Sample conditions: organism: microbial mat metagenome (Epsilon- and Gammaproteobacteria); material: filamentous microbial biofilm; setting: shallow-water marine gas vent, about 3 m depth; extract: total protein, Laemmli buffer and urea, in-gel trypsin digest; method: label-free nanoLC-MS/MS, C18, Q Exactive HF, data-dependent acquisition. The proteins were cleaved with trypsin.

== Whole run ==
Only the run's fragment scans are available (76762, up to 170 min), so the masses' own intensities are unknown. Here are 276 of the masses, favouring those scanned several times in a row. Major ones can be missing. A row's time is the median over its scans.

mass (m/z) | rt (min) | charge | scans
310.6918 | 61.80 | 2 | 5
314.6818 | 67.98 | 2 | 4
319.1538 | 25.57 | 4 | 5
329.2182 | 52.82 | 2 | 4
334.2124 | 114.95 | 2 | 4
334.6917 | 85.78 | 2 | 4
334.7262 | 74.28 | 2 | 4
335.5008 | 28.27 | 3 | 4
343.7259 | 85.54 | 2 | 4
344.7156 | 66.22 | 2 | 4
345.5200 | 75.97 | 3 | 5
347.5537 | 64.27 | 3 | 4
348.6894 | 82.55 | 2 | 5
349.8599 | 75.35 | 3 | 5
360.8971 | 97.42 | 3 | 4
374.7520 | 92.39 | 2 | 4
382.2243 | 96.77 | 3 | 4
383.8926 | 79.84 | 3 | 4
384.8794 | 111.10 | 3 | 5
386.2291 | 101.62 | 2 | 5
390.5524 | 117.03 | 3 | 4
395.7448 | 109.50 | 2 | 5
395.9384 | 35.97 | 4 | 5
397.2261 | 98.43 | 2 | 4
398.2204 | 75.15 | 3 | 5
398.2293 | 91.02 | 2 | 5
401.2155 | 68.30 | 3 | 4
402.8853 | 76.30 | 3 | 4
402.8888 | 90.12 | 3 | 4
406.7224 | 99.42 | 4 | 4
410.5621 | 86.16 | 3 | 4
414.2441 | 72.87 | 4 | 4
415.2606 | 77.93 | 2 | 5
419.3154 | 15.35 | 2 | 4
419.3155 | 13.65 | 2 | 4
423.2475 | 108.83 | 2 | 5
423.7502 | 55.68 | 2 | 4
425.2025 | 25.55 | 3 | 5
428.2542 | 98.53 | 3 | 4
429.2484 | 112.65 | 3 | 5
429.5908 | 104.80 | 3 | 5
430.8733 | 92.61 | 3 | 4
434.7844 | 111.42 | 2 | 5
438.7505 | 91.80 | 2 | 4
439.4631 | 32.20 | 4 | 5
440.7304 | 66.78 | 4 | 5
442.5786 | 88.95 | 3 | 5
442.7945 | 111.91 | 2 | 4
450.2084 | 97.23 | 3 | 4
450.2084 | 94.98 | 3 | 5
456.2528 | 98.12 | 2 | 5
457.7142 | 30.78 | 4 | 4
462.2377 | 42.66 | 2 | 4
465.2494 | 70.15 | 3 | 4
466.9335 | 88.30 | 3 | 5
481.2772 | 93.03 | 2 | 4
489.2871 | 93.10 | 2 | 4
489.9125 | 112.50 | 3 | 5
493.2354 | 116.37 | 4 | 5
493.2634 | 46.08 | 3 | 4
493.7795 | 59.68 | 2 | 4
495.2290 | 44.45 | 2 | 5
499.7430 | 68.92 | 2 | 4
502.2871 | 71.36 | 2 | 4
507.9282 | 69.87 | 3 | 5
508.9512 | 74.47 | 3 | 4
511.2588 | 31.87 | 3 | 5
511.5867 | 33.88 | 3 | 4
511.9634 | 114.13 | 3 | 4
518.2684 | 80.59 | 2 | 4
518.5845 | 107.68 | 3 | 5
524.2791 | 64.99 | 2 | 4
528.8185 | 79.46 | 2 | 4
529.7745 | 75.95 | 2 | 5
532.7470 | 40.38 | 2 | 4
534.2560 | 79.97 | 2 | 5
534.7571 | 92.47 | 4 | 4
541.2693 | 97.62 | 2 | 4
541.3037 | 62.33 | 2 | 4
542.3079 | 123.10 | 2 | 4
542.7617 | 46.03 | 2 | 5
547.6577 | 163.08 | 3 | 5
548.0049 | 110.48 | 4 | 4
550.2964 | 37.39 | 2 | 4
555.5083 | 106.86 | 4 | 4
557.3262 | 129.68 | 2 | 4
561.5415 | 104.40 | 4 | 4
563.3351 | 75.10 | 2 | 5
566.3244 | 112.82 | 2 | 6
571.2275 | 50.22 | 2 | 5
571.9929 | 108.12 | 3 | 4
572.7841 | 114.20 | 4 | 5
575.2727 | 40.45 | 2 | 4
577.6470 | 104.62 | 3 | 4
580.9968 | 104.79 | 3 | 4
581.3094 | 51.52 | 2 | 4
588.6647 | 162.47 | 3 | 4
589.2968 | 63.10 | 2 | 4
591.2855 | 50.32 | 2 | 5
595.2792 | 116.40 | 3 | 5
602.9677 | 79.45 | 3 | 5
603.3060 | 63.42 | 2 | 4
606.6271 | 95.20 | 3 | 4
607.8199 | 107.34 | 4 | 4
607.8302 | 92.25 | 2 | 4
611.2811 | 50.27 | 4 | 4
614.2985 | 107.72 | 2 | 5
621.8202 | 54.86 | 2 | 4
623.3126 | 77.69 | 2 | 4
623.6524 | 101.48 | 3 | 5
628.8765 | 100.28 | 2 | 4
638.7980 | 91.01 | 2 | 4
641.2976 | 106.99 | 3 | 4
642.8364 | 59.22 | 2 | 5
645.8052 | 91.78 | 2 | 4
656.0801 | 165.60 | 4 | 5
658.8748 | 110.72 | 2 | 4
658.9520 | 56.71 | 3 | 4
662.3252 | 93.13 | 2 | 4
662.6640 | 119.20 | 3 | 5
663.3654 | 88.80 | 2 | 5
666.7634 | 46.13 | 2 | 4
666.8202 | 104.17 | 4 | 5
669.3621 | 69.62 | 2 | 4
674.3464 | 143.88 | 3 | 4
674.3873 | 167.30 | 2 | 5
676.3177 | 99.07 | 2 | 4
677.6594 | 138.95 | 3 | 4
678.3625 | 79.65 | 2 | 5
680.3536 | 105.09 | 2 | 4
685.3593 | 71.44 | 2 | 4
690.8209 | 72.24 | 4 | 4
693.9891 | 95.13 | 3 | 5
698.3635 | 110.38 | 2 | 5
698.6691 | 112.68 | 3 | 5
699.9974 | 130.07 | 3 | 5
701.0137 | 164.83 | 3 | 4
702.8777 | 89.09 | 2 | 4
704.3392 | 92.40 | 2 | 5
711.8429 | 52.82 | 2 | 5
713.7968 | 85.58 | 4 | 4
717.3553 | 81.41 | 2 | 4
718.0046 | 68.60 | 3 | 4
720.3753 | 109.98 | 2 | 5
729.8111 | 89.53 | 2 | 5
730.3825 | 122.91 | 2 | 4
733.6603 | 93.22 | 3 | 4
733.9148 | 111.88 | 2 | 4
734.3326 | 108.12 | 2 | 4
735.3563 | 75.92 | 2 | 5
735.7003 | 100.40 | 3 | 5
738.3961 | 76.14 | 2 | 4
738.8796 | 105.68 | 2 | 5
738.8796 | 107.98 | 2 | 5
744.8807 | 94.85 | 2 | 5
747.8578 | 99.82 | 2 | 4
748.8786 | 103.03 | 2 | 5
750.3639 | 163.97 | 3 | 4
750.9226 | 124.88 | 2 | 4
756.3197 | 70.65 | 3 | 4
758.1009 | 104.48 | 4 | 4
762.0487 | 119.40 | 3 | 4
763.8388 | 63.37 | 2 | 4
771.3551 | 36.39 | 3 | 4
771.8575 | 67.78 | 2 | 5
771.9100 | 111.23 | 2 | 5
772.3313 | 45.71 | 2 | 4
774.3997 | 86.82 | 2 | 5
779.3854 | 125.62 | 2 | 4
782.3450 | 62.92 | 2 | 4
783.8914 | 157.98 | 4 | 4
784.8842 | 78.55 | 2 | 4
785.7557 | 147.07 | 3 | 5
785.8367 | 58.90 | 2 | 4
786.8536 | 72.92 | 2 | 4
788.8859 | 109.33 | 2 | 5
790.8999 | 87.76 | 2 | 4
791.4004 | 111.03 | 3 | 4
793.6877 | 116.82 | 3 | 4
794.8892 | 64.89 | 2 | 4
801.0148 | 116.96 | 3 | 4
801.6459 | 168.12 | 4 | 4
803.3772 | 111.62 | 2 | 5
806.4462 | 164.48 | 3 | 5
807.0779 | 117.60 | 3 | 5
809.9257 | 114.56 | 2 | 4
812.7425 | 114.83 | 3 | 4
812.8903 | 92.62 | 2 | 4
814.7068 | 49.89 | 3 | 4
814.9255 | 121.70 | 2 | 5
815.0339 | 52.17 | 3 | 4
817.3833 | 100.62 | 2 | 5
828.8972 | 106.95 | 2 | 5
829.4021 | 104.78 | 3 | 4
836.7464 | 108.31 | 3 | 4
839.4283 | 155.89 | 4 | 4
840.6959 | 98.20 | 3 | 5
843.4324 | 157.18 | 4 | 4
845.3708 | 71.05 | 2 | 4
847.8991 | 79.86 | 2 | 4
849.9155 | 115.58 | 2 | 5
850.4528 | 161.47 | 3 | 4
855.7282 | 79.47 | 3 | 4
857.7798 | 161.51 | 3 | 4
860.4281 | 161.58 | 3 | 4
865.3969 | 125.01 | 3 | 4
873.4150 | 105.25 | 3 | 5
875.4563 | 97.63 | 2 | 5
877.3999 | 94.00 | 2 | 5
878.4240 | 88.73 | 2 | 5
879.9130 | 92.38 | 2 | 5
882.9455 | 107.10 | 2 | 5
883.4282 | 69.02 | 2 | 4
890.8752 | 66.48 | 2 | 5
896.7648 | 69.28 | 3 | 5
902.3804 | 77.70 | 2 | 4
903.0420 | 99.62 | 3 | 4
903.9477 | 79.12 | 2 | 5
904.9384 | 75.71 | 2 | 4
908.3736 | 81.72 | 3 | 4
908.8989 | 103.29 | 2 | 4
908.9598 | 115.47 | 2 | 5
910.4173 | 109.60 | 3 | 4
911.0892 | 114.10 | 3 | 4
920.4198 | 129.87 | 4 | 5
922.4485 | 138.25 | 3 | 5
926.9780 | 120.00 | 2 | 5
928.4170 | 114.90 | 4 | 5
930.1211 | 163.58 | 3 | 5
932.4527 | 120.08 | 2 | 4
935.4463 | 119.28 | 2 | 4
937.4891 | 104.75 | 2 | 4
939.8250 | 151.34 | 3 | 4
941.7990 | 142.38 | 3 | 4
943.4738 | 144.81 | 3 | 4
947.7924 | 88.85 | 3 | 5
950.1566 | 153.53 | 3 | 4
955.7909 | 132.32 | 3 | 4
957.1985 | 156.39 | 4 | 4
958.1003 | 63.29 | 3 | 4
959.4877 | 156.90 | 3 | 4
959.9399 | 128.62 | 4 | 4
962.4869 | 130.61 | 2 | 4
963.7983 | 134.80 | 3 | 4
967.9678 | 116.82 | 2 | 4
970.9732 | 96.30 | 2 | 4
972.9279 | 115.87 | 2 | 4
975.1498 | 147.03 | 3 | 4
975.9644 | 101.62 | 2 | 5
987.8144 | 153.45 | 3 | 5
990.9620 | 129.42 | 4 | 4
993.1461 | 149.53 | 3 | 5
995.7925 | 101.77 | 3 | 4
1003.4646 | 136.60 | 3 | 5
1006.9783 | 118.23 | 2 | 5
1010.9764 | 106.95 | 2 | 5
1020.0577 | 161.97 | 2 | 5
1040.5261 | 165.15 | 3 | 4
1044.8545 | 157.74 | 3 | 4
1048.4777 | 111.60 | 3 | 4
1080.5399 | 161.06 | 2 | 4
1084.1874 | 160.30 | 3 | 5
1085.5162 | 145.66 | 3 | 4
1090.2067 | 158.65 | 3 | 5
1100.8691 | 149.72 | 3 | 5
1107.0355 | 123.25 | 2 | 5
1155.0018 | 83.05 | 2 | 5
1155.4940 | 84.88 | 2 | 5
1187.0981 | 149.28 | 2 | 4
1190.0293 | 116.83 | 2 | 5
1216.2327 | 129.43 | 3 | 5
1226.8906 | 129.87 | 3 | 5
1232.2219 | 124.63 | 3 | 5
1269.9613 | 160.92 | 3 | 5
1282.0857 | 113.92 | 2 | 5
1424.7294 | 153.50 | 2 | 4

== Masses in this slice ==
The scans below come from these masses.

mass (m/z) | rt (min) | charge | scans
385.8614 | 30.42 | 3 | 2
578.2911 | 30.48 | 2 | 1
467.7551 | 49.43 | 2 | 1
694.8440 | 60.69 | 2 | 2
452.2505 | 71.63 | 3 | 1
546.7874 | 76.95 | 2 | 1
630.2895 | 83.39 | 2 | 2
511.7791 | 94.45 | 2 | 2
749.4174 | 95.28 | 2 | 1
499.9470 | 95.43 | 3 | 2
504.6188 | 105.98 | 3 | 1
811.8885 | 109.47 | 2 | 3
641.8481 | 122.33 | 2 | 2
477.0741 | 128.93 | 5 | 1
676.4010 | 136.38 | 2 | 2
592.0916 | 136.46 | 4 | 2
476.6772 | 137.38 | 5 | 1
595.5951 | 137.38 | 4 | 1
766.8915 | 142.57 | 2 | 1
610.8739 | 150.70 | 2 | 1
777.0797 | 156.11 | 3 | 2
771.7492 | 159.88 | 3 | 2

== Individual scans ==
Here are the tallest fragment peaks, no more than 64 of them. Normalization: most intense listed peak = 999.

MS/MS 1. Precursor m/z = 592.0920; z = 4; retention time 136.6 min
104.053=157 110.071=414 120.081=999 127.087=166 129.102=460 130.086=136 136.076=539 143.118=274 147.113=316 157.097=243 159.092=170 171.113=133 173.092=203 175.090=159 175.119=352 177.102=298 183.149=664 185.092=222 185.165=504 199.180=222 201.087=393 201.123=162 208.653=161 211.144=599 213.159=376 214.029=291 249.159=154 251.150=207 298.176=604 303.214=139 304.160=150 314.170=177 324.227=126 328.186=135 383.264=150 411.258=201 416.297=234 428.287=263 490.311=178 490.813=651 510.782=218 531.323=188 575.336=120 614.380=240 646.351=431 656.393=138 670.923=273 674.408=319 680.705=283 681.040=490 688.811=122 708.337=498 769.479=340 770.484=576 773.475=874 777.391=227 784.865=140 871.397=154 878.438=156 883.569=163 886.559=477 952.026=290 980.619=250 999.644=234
Matched peaks:
mz,ion
175.119,y1
303.214,y2
416.297,y3
208.653,y3^2
531.323,y4
646.351,y5
777.391,y6
878.438,y7
952.026,y16^2
680.705,y17^3
510.782,y17^4
213.159,b2
614.380,b11^2
670.923,b12^2
185.165,a2
324.227,internal PLI
104.053,immonium M
110.071,immonium H
120.081,immonium F
681.040,y17^3 iso1
Matches: {"LVIHGLVERPLIFTMDDLKR": 0.99}

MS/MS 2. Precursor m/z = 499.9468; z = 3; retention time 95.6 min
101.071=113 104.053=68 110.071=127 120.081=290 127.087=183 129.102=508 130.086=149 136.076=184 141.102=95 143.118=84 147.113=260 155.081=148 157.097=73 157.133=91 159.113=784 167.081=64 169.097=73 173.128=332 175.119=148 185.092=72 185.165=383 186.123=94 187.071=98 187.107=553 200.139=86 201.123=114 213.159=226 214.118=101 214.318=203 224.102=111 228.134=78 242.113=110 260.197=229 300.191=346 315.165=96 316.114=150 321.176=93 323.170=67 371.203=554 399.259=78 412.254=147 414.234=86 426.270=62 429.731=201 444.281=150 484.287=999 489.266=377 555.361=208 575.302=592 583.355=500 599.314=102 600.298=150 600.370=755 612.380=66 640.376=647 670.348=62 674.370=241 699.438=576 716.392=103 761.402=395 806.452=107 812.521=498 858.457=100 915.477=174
Matched peaks:
mz,ion
147.113,y1
260.197,y2
575.302,y5
674.370,y6
761.402,y7
858.457,y8
429.731,y8^2
915.477,y9
371.203,b3
484.287,b4
583.355,b5
640.376,b6
129.102,y1-H2O
130.086,y1-NH3
120.081,b2-NH3^2
806.452,b8-H2O
555.361,a5
612.380,a6
224.102,internal GPS-H2O
242.113,internal GPS
316.114,internal GEE
Matches: {"RVDLVGPSVGEELK": 0.99}

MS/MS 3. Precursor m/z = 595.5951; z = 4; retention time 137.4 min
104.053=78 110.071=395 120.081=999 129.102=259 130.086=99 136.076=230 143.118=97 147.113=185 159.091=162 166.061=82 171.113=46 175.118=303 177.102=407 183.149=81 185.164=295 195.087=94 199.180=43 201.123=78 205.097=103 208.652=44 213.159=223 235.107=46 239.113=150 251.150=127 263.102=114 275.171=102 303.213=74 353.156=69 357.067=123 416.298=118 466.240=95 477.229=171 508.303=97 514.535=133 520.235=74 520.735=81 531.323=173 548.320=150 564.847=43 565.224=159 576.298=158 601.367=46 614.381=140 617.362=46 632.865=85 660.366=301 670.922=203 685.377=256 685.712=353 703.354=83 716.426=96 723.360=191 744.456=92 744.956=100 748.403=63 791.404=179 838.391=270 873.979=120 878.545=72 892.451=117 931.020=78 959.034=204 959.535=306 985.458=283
Matched peaks: none
Matches: none found

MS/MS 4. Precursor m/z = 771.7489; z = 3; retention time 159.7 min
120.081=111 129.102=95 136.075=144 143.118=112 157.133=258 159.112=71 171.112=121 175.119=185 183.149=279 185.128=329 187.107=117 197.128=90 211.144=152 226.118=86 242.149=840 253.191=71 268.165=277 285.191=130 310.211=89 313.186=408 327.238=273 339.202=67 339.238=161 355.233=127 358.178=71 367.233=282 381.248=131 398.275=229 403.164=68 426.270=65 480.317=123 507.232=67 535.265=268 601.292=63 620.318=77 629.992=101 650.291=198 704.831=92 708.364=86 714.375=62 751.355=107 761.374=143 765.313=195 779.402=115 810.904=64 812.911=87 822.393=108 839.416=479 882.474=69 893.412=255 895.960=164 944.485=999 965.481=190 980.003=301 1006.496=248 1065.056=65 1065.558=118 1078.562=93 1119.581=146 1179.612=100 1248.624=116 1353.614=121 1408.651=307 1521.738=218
Matched peaks:
mz,ion
175.119,y1
535.265,y5
650.291,y6
765.313,y7
893.412,y8
1006.496,y9
1119.581,y10
1248.624,y11
1408.651,y12
704.831,y12^2
1521.738,y13
761.374,y13^2
810.904,y14^2
839.416,y15^2
895.960,y16^2
944.485,y17^2
980.003,y18^2
1065.056,y20^2
185.128,b2
242.149,b3
355.233,b4
426.270,b5
157.133,a2
327.238,a4
398.275,a5
143.118,internal GL-CO
171.112,internal GL
183.149,internal PI-CO
211.144,internal PI
268.165,internal PIG
313.186,internal AGLA
339.202,internal GLAP
367.233,internal PIGV
403.164,internal IC(+57.02)E
480.317,internal PIGVI
1065.558,y20^2 iso1
Matches: {"LAGLAPIGVIC(+57.02)EIIKDDGTMAR": 0.99}
Probably co-isolated: VVLYMPM(+15.99)IPEAAYAMLAC(+57.02)TR (3+, m/z 772.71): y4 507.232, y5 620.318, y6 751.355, y7 822.393

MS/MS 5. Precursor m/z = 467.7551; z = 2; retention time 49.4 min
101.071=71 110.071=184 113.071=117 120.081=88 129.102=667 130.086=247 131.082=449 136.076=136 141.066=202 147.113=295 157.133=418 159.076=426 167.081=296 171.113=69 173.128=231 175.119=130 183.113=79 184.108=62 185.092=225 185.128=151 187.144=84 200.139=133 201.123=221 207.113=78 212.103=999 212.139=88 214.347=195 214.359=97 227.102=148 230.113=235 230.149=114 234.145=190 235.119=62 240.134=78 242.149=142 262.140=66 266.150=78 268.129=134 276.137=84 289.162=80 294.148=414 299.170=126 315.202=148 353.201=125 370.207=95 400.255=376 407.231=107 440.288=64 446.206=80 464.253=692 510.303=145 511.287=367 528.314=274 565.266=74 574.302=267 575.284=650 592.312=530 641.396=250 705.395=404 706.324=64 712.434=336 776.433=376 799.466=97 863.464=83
Matched peaks:
mz,ion
147.113,y1
294.148,y2
407.231,y3
464.253,y4
592.312,y5
705.395,y6
353.201,y6^2
776.433,y7
863.464,y8
159.076,b2
230.113,b3
129.102,y1-H2O
130.086,y1-NH3
230.149,y2-CH4SO
276.137,y2-H2O
400.255,y4-CH4SO
528.314,y5-CH4SO
575.284,y5-NH3
641.396,y6-CH4SO
712.434,y7-CH4SO
799.466,y8-CH4SO
141.066,b2-H2O
212.103,b3-H2O
131.082,a2
157.133,internal AI-CO
171.113,internal GI
185.128,internal AI
242.149,internal IQ
299.170,internal IQG
370.207,internal AIQG
446.206,internal QGIM(+15.99)
101.071,immonium Q
Matches: {"ASAIQGIM(+15.99)K": 0.99}

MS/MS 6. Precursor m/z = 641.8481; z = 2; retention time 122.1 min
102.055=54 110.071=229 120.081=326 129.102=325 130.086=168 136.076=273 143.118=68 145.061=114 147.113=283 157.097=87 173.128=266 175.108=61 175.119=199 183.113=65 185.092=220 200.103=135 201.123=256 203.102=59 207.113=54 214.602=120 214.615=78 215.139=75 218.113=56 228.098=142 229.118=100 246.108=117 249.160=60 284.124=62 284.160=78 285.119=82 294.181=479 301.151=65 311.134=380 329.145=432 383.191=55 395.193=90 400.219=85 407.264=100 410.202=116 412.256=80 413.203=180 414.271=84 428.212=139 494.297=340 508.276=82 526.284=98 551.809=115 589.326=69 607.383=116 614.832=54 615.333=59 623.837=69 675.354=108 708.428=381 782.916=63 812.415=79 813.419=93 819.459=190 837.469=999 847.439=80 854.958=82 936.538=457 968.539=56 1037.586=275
Matched peaks:
mz,ion
147.113,y1
294.181,y2
407.264,y3
494.297,y4
607.383,y5
708.428,y6
837.469,y7
936.538,y8
1037.586,y9
145.061,b2
246.108,b3
129.102,y1-H2O
130.086,y1-NH3
819.459,y7-H2O
589.326,y11-H2O^2
228.098,b3-H2O
329.145,b4-H2O
428.212,b5-H2O
218.113,a3
173.128,internal TV-CO
175.108,internal TT-CO
183.113,internal TV-H2O
185.092,internal TT-H2O
201.123,internal TV
203.102,internal TT
215.139,internal TI
229.118,internal VE
102.055,immonium E
120.081,immonium F
Matches: {"SGTTVETISIFK": 0.50, "SGTTVETLSIFK": 0.50}

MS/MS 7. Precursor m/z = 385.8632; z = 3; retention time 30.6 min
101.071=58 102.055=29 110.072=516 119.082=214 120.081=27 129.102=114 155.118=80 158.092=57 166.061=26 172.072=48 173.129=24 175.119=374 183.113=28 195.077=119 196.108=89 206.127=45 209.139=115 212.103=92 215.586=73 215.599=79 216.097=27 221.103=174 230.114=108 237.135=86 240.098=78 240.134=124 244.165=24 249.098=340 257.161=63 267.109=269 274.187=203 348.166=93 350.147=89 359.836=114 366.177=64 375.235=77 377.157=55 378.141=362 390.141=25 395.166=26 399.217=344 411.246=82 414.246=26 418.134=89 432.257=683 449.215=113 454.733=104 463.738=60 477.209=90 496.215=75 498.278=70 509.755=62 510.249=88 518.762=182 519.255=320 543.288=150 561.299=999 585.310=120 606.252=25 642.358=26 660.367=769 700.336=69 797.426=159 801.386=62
Matched peaks:
mz,ion
175.119,y1
274.187,y2
375.235,y3
432.257,y4
561.299,y5
660.367,y6
797.426,y7
399.217,y7^2
463.738,y8^2
230.114,b2
496.215,b4
158.092,y1-NH3
257.161,y2-NH3
414.246,y4-H2O
543.288,y5-H2O
642.358,y6-H2O
454.733,y8-H2O^2
518.762,y9-H2O^2
519.255,y9-NH3^2
212.103,b2-H2O
240.098,b4-NH3^2
209.139,internal HV-CO
237.135,internal HV
249.098,internal EH-H2O
267.109,internal EH
348.166,internal EHV-H2O
366.177,internal EHV
377.157,internal QEH-H2O
395.166,internal QEH
101.071,immonium Q
102.055,immonium E
110.072,immonium H
Matches: {"TQEHVEGTVR": 0.99}

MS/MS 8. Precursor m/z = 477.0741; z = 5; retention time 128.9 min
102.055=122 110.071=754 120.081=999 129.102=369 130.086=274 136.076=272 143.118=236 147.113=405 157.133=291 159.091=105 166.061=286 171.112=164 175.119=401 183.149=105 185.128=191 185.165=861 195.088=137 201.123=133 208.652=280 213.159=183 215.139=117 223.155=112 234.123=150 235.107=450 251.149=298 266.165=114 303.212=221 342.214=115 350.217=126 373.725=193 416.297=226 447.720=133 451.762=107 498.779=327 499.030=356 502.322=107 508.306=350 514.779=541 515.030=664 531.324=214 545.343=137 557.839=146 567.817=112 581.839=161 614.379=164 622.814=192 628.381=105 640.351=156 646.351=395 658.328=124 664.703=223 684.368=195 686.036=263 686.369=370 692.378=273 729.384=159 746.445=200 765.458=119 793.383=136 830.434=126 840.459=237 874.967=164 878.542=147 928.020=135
Compared with scan 1, this peptide measures about 16.00 Da heavier. Shared peaks include that scan's b2, b11^2, y1, y2, y3, y3^2, y4 and y5. Moved by the same mass, divided by the ion's charge: that scan's y6 to 793.383, y17^3 to 686.036.
Matched peaks:
mz,ion
175.119,y1
303.212,y2
416.297,y3
208.652,y3^2
531.324,y4
266.165,y4^2
646.351,y5
793.383,y6
447.720,y7^2
874.967,y14^2
640.351,y16^3
686.036,y17^3
213.159,b2
557.839,b10^2
614.379,b11^2
729.384,y6-CH4SO
830.434,y7-CH4SO
185.165,a2
350.217,internal VIH
102.055,immonium E
110.071,immonium H
120.081,immonium F
686.369,y17^3 iso1
Matches: {"LVIHGLVERPLIFTM(+15.99)DDLKR": 0.99}

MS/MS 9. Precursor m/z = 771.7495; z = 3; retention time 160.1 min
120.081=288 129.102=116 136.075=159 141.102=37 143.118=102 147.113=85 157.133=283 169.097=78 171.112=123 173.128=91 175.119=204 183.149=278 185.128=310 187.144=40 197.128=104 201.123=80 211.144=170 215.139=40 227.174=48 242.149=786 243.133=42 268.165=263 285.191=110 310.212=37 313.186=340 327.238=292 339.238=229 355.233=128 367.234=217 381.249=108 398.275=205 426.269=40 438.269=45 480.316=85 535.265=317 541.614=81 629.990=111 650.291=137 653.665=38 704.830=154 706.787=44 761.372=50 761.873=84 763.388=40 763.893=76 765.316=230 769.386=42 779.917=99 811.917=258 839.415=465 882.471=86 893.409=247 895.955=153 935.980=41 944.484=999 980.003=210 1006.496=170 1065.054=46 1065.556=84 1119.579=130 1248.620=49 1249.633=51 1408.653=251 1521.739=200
Same precursor as scan 4 and at about the same time. Shared peaks include that scan's y12^2, y13, y13^2, y15^2, y16^2, y17^2, y18^2 and y20^2.
Matched peaks:
mz,ion
175.119,y1
535.265,y5
650.291,y6
765.316,y7
893.409,y8
1006.496,y9
1119.579,y10
1248.620,y11
1408.653,y12
704.830,y12^2
1521.739,y13
761.372,y13^2
839.415,y15^2
895.955,y16^2
944.484,y17^2
980.003,y18^2
1065.054,y20^2
185.128,b2
242.149,b3
355.233,b4
426.269,b5
935.980,y17-NH3^2
157.133,a2
327.238,a4
398.275,a5
141.102,internal AP-CO
143.118,internal GL-CO
169.097,internal AP
171.112,internal GL
183.149,internal PI-CO
211.144,internal PI
215.139,internal EI-CO
227.174,internal II
243.133,internal EI
268.165,internal PIG
313.186,internal AGLA
367.234,internal PIGV
480.316,internal PIGVI
761.873,y13^2 iso1
1065.556,y20^2 iso1
1249.633,y11 iso1
Matches: {"LAGLAPIGVIC(+57.02)EIIKDDGTMAR": 0.99}

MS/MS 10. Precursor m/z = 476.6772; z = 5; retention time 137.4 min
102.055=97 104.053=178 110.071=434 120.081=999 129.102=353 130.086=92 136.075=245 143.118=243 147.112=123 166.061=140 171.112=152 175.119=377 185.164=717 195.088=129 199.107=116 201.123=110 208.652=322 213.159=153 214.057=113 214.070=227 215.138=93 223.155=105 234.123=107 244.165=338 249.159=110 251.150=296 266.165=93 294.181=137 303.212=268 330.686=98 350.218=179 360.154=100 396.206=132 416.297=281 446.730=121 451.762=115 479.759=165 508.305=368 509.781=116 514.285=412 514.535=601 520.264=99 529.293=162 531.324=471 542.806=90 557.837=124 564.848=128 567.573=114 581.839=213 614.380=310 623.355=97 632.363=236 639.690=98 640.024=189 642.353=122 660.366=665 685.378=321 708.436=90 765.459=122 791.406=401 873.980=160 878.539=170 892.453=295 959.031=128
Matched peaks: none
Matches: unknown

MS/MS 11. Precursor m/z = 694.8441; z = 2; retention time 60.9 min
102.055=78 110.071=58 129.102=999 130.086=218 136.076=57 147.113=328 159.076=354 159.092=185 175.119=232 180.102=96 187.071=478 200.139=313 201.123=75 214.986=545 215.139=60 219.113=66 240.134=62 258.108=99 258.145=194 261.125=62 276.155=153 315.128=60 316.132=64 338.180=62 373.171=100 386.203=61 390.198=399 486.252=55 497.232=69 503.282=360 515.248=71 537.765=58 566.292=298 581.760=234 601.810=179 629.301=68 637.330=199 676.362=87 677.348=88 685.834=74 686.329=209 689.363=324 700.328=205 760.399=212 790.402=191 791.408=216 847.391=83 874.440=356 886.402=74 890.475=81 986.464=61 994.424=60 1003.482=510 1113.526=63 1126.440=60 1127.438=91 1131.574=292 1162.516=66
Matched peaks:
mz,ion
147.113,y1
760.399,y6
874.440,y7
1003.482,y8
258.145,b2
386.203,b3
515.248,b4
129.102,y1-H2O
130.086,y1-NH3
986.464,y8-NH3
1113.526,y9-H2O
240.134,b2-H2O
497.232,b4-H2O
685.834,precursor-H2O^2
686.329,precursor-NH3^2
102.055,immonium E
Matches: {"KEQENQQNKDK": 0.75, "another sequence or form": 0.25}

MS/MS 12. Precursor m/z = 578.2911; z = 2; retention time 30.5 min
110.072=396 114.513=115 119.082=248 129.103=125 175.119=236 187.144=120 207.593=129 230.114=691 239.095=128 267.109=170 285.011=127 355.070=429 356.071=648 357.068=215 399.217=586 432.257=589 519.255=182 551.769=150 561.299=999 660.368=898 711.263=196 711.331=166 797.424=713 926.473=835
The same neutral mass as scan 7, at another charge and at about the same time. The peaks in common include that scan's b2, y1, y4, y5, y6, y7 and y7^2.
Matched peaks:
mz,ion
175.119,y1
432.257,y4
561.299,y5
660.368,y6
797.424,y7
399.217,y7^2
926.473,y8
230.114,b2
519.255,y9-NH3^2
267.109,internal EH
110.072,immonium H
Matches: {"TQEHVEGTVR": 0.99}

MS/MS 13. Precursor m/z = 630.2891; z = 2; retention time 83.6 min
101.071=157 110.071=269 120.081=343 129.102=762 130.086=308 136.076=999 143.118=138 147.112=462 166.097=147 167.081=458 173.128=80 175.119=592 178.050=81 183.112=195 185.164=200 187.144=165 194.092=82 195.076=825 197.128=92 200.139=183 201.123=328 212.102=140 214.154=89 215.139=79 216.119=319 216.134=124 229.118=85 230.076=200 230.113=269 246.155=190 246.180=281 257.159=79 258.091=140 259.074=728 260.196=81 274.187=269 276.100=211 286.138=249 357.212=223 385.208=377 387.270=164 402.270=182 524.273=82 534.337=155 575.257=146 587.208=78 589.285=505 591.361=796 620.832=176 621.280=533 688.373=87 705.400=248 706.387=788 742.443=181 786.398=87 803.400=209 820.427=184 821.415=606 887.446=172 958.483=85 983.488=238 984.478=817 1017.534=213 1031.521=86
Matched peaks:
mz,ion
175.119,y1
274.187,y2
387.270,y3
534.337,y4
591.361,y5
706.387,y6
821.415,y7
984.478,y8
276.100,b2
257.159,y2-NH3
803.400,y7-H2O
212.102,b2-CH4SO
258.091,b2-H2O
259.074,b2-NH3
101.071,a1
621.280,precursor-H2O^2
120.081,immonium F
136.076,immonium Y
Matches: {"QM(+15.99)YDN(+0.98)GFIVR": 0.98}

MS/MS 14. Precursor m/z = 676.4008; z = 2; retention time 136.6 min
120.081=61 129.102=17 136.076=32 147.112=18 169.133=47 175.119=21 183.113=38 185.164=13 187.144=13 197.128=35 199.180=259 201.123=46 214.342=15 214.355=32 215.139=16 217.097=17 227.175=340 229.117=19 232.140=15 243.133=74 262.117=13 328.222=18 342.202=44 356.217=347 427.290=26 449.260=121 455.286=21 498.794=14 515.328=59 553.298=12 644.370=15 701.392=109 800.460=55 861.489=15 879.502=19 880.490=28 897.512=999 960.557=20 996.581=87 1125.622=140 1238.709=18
Matched peaks:
mz,ion
175.119,y1
232.140,y2
515.328,y5
644.370,y6
701.392,y7
800.460,y8
897.512,y9
449.260,y9^2
996.581,y10
498.794,y10^2
1125.622,y11
1238.709,y12
227.175,b2
356.217,b3
455.286,b4
879.502,y9-H2O
880.490,y9-NH3
199.180,a2
328.222,a3
427.290,a4
169.133,internal VP-CO
197.128,internal VP
201.123,internal EV-CO
215.139,internal LE-CO
229.117,internal EV
243.133,internal LE
342.202,internal LEV
553.298,internal PVGEGL
Matches: {"ILEVPVGEGLLGR": 0.99}

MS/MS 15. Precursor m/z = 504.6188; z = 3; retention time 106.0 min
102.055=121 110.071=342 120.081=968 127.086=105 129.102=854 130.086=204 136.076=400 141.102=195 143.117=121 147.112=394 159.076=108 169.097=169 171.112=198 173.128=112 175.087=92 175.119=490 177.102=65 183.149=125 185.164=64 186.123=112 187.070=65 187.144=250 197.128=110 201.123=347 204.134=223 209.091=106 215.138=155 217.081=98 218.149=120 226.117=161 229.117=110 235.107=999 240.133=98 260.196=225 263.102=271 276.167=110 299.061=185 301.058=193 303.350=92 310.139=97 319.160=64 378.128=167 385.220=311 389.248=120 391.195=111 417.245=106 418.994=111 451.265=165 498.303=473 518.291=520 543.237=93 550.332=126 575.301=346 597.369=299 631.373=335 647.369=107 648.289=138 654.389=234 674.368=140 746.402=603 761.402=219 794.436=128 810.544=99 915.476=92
Against scan 2, this peptide measures about 14.02 Da heavier. Shared peaks include that scan's y1, y2, y5, y6, y7 and y9. Moved by the same mass: scan 2's b3 to 385.220, b4 to 498.303, b5 to 597.369, b6 to 654.389.
Matched peaks:
mz,ion
147.112,y1
260.196,y2
575.301,y5
674.368,y6
761.402,y7
915.476,y9
385.220,b3
498.303,b4
597.369,b5
654.389,b6
129.102,y1-H2O
130.086,y1-NH3
120.081,b2-NH3^2
102.055,immonium E
Matches: {"RVD(+14.02)LVGPSVGEELK": 0.65, "R(+14.02)VDLVGPSVGEELK": 0.25}

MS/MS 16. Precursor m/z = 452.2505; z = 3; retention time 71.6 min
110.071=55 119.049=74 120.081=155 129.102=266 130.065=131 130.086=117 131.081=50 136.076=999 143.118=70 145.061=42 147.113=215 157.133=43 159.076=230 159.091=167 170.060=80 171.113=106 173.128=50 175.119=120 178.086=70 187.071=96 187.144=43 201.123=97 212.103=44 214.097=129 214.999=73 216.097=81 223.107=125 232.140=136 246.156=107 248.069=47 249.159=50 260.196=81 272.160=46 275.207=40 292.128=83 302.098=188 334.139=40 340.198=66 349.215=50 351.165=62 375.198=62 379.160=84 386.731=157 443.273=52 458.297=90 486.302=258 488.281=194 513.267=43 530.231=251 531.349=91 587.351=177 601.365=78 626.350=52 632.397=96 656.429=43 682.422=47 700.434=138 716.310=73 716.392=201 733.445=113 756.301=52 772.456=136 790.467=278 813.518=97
Matched peaks:
mz,ion
147.113,y1
275.207,y2
486.302,y4
587.351,y5
700.434,y6
813.518,y7
379.160,b4
129.102,y1-H2O
130.086,y1-NH3
682.422,y6-H2O
223.107,a2
351.165,a4
216.097,internal SGA
292.128,internal GAY
340.198,internal PNK
136.076,immonium Y
Matches: {"YSGAYLLTPNKK": 0.99}

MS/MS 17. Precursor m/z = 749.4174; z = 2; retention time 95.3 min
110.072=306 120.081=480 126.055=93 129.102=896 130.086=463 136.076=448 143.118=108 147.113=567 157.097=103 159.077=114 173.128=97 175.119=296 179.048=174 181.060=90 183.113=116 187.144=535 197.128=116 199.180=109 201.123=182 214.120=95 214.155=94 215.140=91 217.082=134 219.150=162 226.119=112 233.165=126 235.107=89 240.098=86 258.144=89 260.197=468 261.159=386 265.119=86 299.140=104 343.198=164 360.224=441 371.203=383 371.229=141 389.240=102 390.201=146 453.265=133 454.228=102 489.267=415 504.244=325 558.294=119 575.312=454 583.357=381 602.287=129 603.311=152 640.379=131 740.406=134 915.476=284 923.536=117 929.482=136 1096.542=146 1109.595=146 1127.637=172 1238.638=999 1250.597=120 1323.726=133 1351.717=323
The same neutral mass as scan 2, at another charge and at about the same time. The peaks in common include that scan's b3, b5, b6, y1, y2 and y9.
Matched peaks:
mz,ion
147.113,y1
260.197,y2
389.240,y3
915.476,y9
1127.637,y11
371.203,b3
583.357,b5
640.379,b6
923.536,b9
1109.595,b11
1238.638,b12
1351.717,b13
129.102,y1-H2O
130.086,y1-NH3
371.229,y3-H2O
1323.726,y13-H2O
453.265,b9-H2O^2
740.406,precursor-H2O^2
Matches: {"RVDLVGPSVGEELK": 0.99}

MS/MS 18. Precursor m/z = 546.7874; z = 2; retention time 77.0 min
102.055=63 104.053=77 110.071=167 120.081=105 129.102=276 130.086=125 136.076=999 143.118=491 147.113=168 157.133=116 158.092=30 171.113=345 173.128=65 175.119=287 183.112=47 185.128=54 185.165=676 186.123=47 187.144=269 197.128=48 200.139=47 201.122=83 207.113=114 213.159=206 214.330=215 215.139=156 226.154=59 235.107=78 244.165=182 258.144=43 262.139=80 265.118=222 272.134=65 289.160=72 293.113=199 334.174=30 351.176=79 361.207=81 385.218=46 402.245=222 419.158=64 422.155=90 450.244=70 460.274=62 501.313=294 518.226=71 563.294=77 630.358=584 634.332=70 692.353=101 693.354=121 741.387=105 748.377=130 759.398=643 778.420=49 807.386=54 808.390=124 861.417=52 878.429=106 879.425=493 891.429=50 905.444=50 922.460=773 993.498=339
Matched peaks:
mz,ion
175.119,y1
289.160,y2
402.245,y3
501.313,y4
630.358,y5
759.398,y6
922.460,y7
993.498,y8
171.113,b2
334.174,b3
158.092,y1-NH3
272.134,y2-NH3
385.218,y3-NH3
741.387,y6-H2O
143.118,a2
185.165,internal VL-CO
207.113,internal AY-CO
213.159,internal VL
235.107,internal AY
265.118,internal YE-CO
293.113,internal YE
422.155,internal YEE
102.055,immonium E
136.076,immonium Y
Matches: {"VAYEEVLNR": 0.99}

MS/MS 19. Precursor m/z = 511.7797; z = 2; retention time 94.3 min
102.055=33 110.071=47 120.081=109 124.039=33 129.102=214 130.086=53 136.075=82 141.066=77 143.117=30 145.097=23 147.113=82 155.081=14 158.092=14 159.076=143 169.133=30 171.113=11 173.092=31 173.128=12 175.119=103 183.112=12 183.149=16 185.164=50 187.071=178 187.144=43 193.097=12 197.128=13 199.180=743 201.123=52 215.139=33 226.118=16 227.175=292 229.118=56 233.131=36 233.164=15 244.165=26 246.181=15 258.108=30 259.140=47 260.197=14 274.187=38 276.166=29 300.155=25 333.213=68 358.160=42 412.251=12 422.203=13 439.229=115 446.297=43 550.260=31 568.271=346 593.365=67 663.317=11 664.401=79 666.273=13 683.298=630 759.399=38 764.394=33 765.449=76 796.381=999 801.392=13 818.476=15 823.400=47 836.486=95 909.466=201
Matched peaks:
mz,ion
175.119,y1
276.166,y2
439.229,y3
568.271,y4
683.298,y5
796.381,y6
909.466,y7
227.175,b2
158.092,y1-NH3
259.140,y2-NH3
422.203,y3-NH3
550.260,y4-H2O
666.273,y5-NH3
199.180,a2
201.123,internal ID-CO
229.118,internal ID
358.160,internal IDE
102.055,immonium E
136.075,immonium Y
Matches: {"LLIDEYTR": 0.99}

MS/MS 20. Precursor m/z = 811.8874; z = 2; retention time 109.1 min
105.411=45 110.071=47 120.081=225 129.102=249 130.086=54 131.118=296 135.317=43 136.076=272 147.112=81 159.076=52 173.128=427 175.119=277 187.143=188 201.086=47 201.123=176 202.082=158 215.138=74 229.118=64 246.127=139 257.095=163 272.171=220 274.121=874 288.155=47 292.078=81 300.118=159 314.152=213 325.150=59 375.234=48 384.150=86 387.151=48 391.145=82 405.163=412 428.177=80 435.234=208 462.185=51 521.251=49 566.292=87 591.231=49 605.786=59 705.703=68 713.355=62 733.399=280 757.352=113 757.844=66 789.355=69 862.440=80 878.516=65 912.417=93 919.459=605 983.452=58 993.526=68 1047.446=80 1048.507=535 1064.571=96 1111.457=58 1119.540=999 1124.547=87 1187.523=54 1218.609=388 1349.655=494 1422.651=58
Matched peaks:
mz,ion
175.119,y1
272.171,y2
435.234,y3
733.399,y6
862.440,y7
919.459,y8
1048.507,y9
1119.540,y10
1218.609,y11
1349.655,y12
274.121,b2
405.163,b3
387.151,b3-H2O
246.127,a2
201.086,internal AE
292.078,internal C(+57.02)M
391.145,internal C(+57.02)MV
462.185,internal C(+57.02)MVA
136.076,immonium Y
Matches: {"LC(+57.02)MVAEGEANIYPR": 0.99}

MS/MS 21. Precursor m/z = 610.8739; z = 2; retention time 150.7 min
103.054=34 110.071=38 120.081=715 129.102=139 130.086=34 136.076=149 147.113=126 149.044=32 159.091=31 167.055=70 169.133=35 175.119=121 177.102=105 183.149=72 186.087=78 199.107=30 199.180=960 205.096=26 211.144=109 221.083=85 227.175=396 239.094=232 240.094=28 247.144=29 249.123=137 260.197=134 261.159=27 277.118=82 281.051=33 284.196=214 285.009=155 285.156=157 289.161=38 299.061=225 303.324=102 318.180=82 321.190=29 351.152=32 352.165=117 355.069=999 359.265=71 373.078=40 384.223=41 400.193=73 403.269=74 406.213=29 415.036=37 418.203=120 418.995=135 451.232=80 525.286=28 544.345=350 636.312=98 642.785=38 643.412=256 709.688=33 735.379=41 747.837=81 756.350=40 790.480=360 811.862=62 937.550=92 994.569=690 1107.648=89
Matched peaks:
mz,ion
147.113,y1
260.197,y2
359.265,y3
544.345,y5
643.412,y6
790.480,y7
937.550,y8
994.569,y9
1107.648,y10
227.175,b2
284.196,b3
129.102,y1-H2O
130.086,y1-NH3
199.180,a2
177.102,internal GF-CO
186.087,internal GQ
205.096,internal GF
247.144,internal FV
285.156,internal VGQ
318.180,internal LGF
352.165,internal GFF
384.223,internal VGQV
451.232,internal GFFV
120.081,immonium F
Matches: {"LLGFFVGQVLK": 0.99}

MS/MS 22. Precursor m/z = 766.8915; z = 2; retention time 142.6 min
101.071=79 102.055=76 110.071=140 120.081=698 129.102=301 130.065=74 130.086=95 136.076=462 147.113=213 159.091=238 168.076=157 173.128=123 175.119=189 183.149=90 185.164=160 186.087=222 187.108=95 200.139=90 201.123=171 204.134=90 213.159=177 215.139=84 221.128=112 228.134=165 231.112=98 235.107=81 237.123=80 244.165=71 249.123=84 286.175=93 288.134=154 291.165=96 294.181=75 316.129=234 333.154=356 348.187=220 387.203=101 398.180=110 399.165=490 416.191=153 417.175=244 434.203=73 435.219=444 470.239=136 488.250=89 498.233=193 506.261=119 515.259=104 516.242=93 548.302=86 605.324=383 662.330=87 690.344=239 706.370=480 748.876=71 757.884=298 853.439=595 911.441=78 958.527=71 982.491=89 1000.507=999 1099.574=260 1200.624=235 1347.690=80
Matched peaks:
mz,ion
147.113,y1
204.134,y2
291.165,y3
348.187,y4
435.219,y5
548.302,y6
605.324,y7
706.370,y8
853.439,y9
1000.507,y10
1099.574,y11
1200.624,y12
1347.690,y13
186.087,b2
333.154,b3
434.203,b4
129.102,y1-H2O
130.086,y1-NH3
187.108,y2-NH3
982.491,y10-H2O
168.076,b2-H2O
316.129,b3-NH3
416.191,b4-H2O
417.175,b4-NH3
515.259,b5-H2O
516.242,b5-NH3
662.330,b6-H2O
101.071,a1
757.884,precursor-H2O^2
173.128,internal TV-CO
201.123,internal TV
221.128,internal FT-CO
231.112,internal FT-H2O
249.123,internal FT
120.081,immonium F
Matches: {"QGFTVFFTGLSGSGK": 0.99}

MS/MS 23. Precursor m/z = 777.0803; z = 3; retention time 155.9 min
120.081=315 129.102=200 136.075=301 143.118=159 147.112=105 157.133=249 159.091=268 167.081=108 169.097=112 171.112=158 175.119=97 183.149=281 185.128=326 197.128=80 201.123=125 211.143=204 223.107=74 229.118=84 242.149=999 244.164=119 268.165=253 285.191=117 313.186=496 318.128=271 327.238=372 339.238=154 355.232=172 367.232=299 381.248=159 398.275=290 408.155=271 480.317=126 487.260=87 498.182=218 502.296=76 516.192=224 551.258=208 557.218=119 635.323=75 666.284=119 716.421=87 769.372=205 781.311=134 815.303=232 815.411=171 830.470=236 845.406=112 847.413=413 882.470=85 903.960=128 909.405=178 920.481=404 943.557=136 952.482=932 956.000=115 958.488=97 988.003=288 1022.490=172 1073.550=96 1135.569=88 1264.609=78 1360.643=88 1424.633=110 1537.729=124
Against scan 9, this peptide measures about 15.99 Da heavier. The peaks in common include that scan's b2, b3, b4 and y1. Shifted by that mass: that scan's y5 to 551.258, y6 to 666.284, y7 to 781.311, y8 to 909.405, y9 to 1022.490.
Matched peaks:
mz,ion
175.119,y1
551.258,y5
666.284,y6
781.311,y7
909.405,y8
1022.490,y9
1135.569,y10
1264.609,y11
1537.729,y13
769.372,y13^2
847.413,y15^2
903.960,y16^2
952.482,y17^2
988.003,y18^2
185.128,b2
242.149,b3
355.232,b4
487.260,y5-CH4SO
845.406,y8-CH4SO
958.488,y9-CH4SO
1360.643,y12-CH4SO
815.411,y15-CH4SO^2
920.481,y17-CH4SO^2
956.000,y18-CH4SO^2
157.133,a2
327.238,a4
268.165,internal PIG
313.186,internal AGLA
367.232,internal PIGV
480.317,internal PIGVI
Matches: {"LAGLAPIGVIC(+57.02)EIIKDDGTM(+15.99)AR": 0.99}

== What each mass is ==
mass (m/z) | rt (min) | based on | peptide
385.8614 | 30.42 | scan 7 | TQEHVEGTVR
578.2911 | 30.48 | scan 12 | TQEHVEGTVR
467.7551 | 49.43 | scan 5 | ASAIQGIM(+15.99)K
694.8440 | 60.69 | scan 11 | KEQENQQNKDK (uncertain)
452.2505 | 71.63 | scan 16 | YSGAYLLTPNKK
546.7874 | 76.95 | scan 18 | VAYEEVLNR
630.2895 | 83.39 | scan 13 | QM(+15.99)YDN(+0.98)GFIVR
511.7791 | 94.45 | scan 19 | LLIDEYTR
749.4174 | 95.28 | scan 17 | RVDLVGPSVGEELK
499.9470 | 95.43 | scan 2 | RVDLVGPSVGEELK
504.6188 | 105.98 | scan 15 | RVD(+14.02)LVGPSVGEELK (site uncertain)
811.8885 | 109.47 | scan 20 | LC(+57.02)MVAEGEANIYPR
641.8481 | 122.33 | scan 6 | SGTTVETISIFK (I or L uncertain)
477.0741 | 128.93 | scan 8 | LVIHGLVERPLIFTM(+15.99)DDLKR
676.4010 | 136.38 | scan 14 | ILEVPVGEGLLGR
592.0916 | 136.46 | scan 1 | LVIHGLVERPLIFTMDDLKR
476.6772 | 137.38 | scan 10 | no label
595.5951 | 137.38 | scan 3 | no label
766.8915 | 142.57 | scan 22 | QGFTVFFTGLSGSGK
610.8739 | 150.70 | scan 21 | LLGFFVGQVLK
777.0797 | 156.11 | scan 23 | LAGLAPIGVIC(+57.02)EIIKDDGTM(+15.99)AR
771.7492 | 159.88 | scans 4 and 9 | LAGLAPIGVIC(+57.02)EIIKDDGTMAR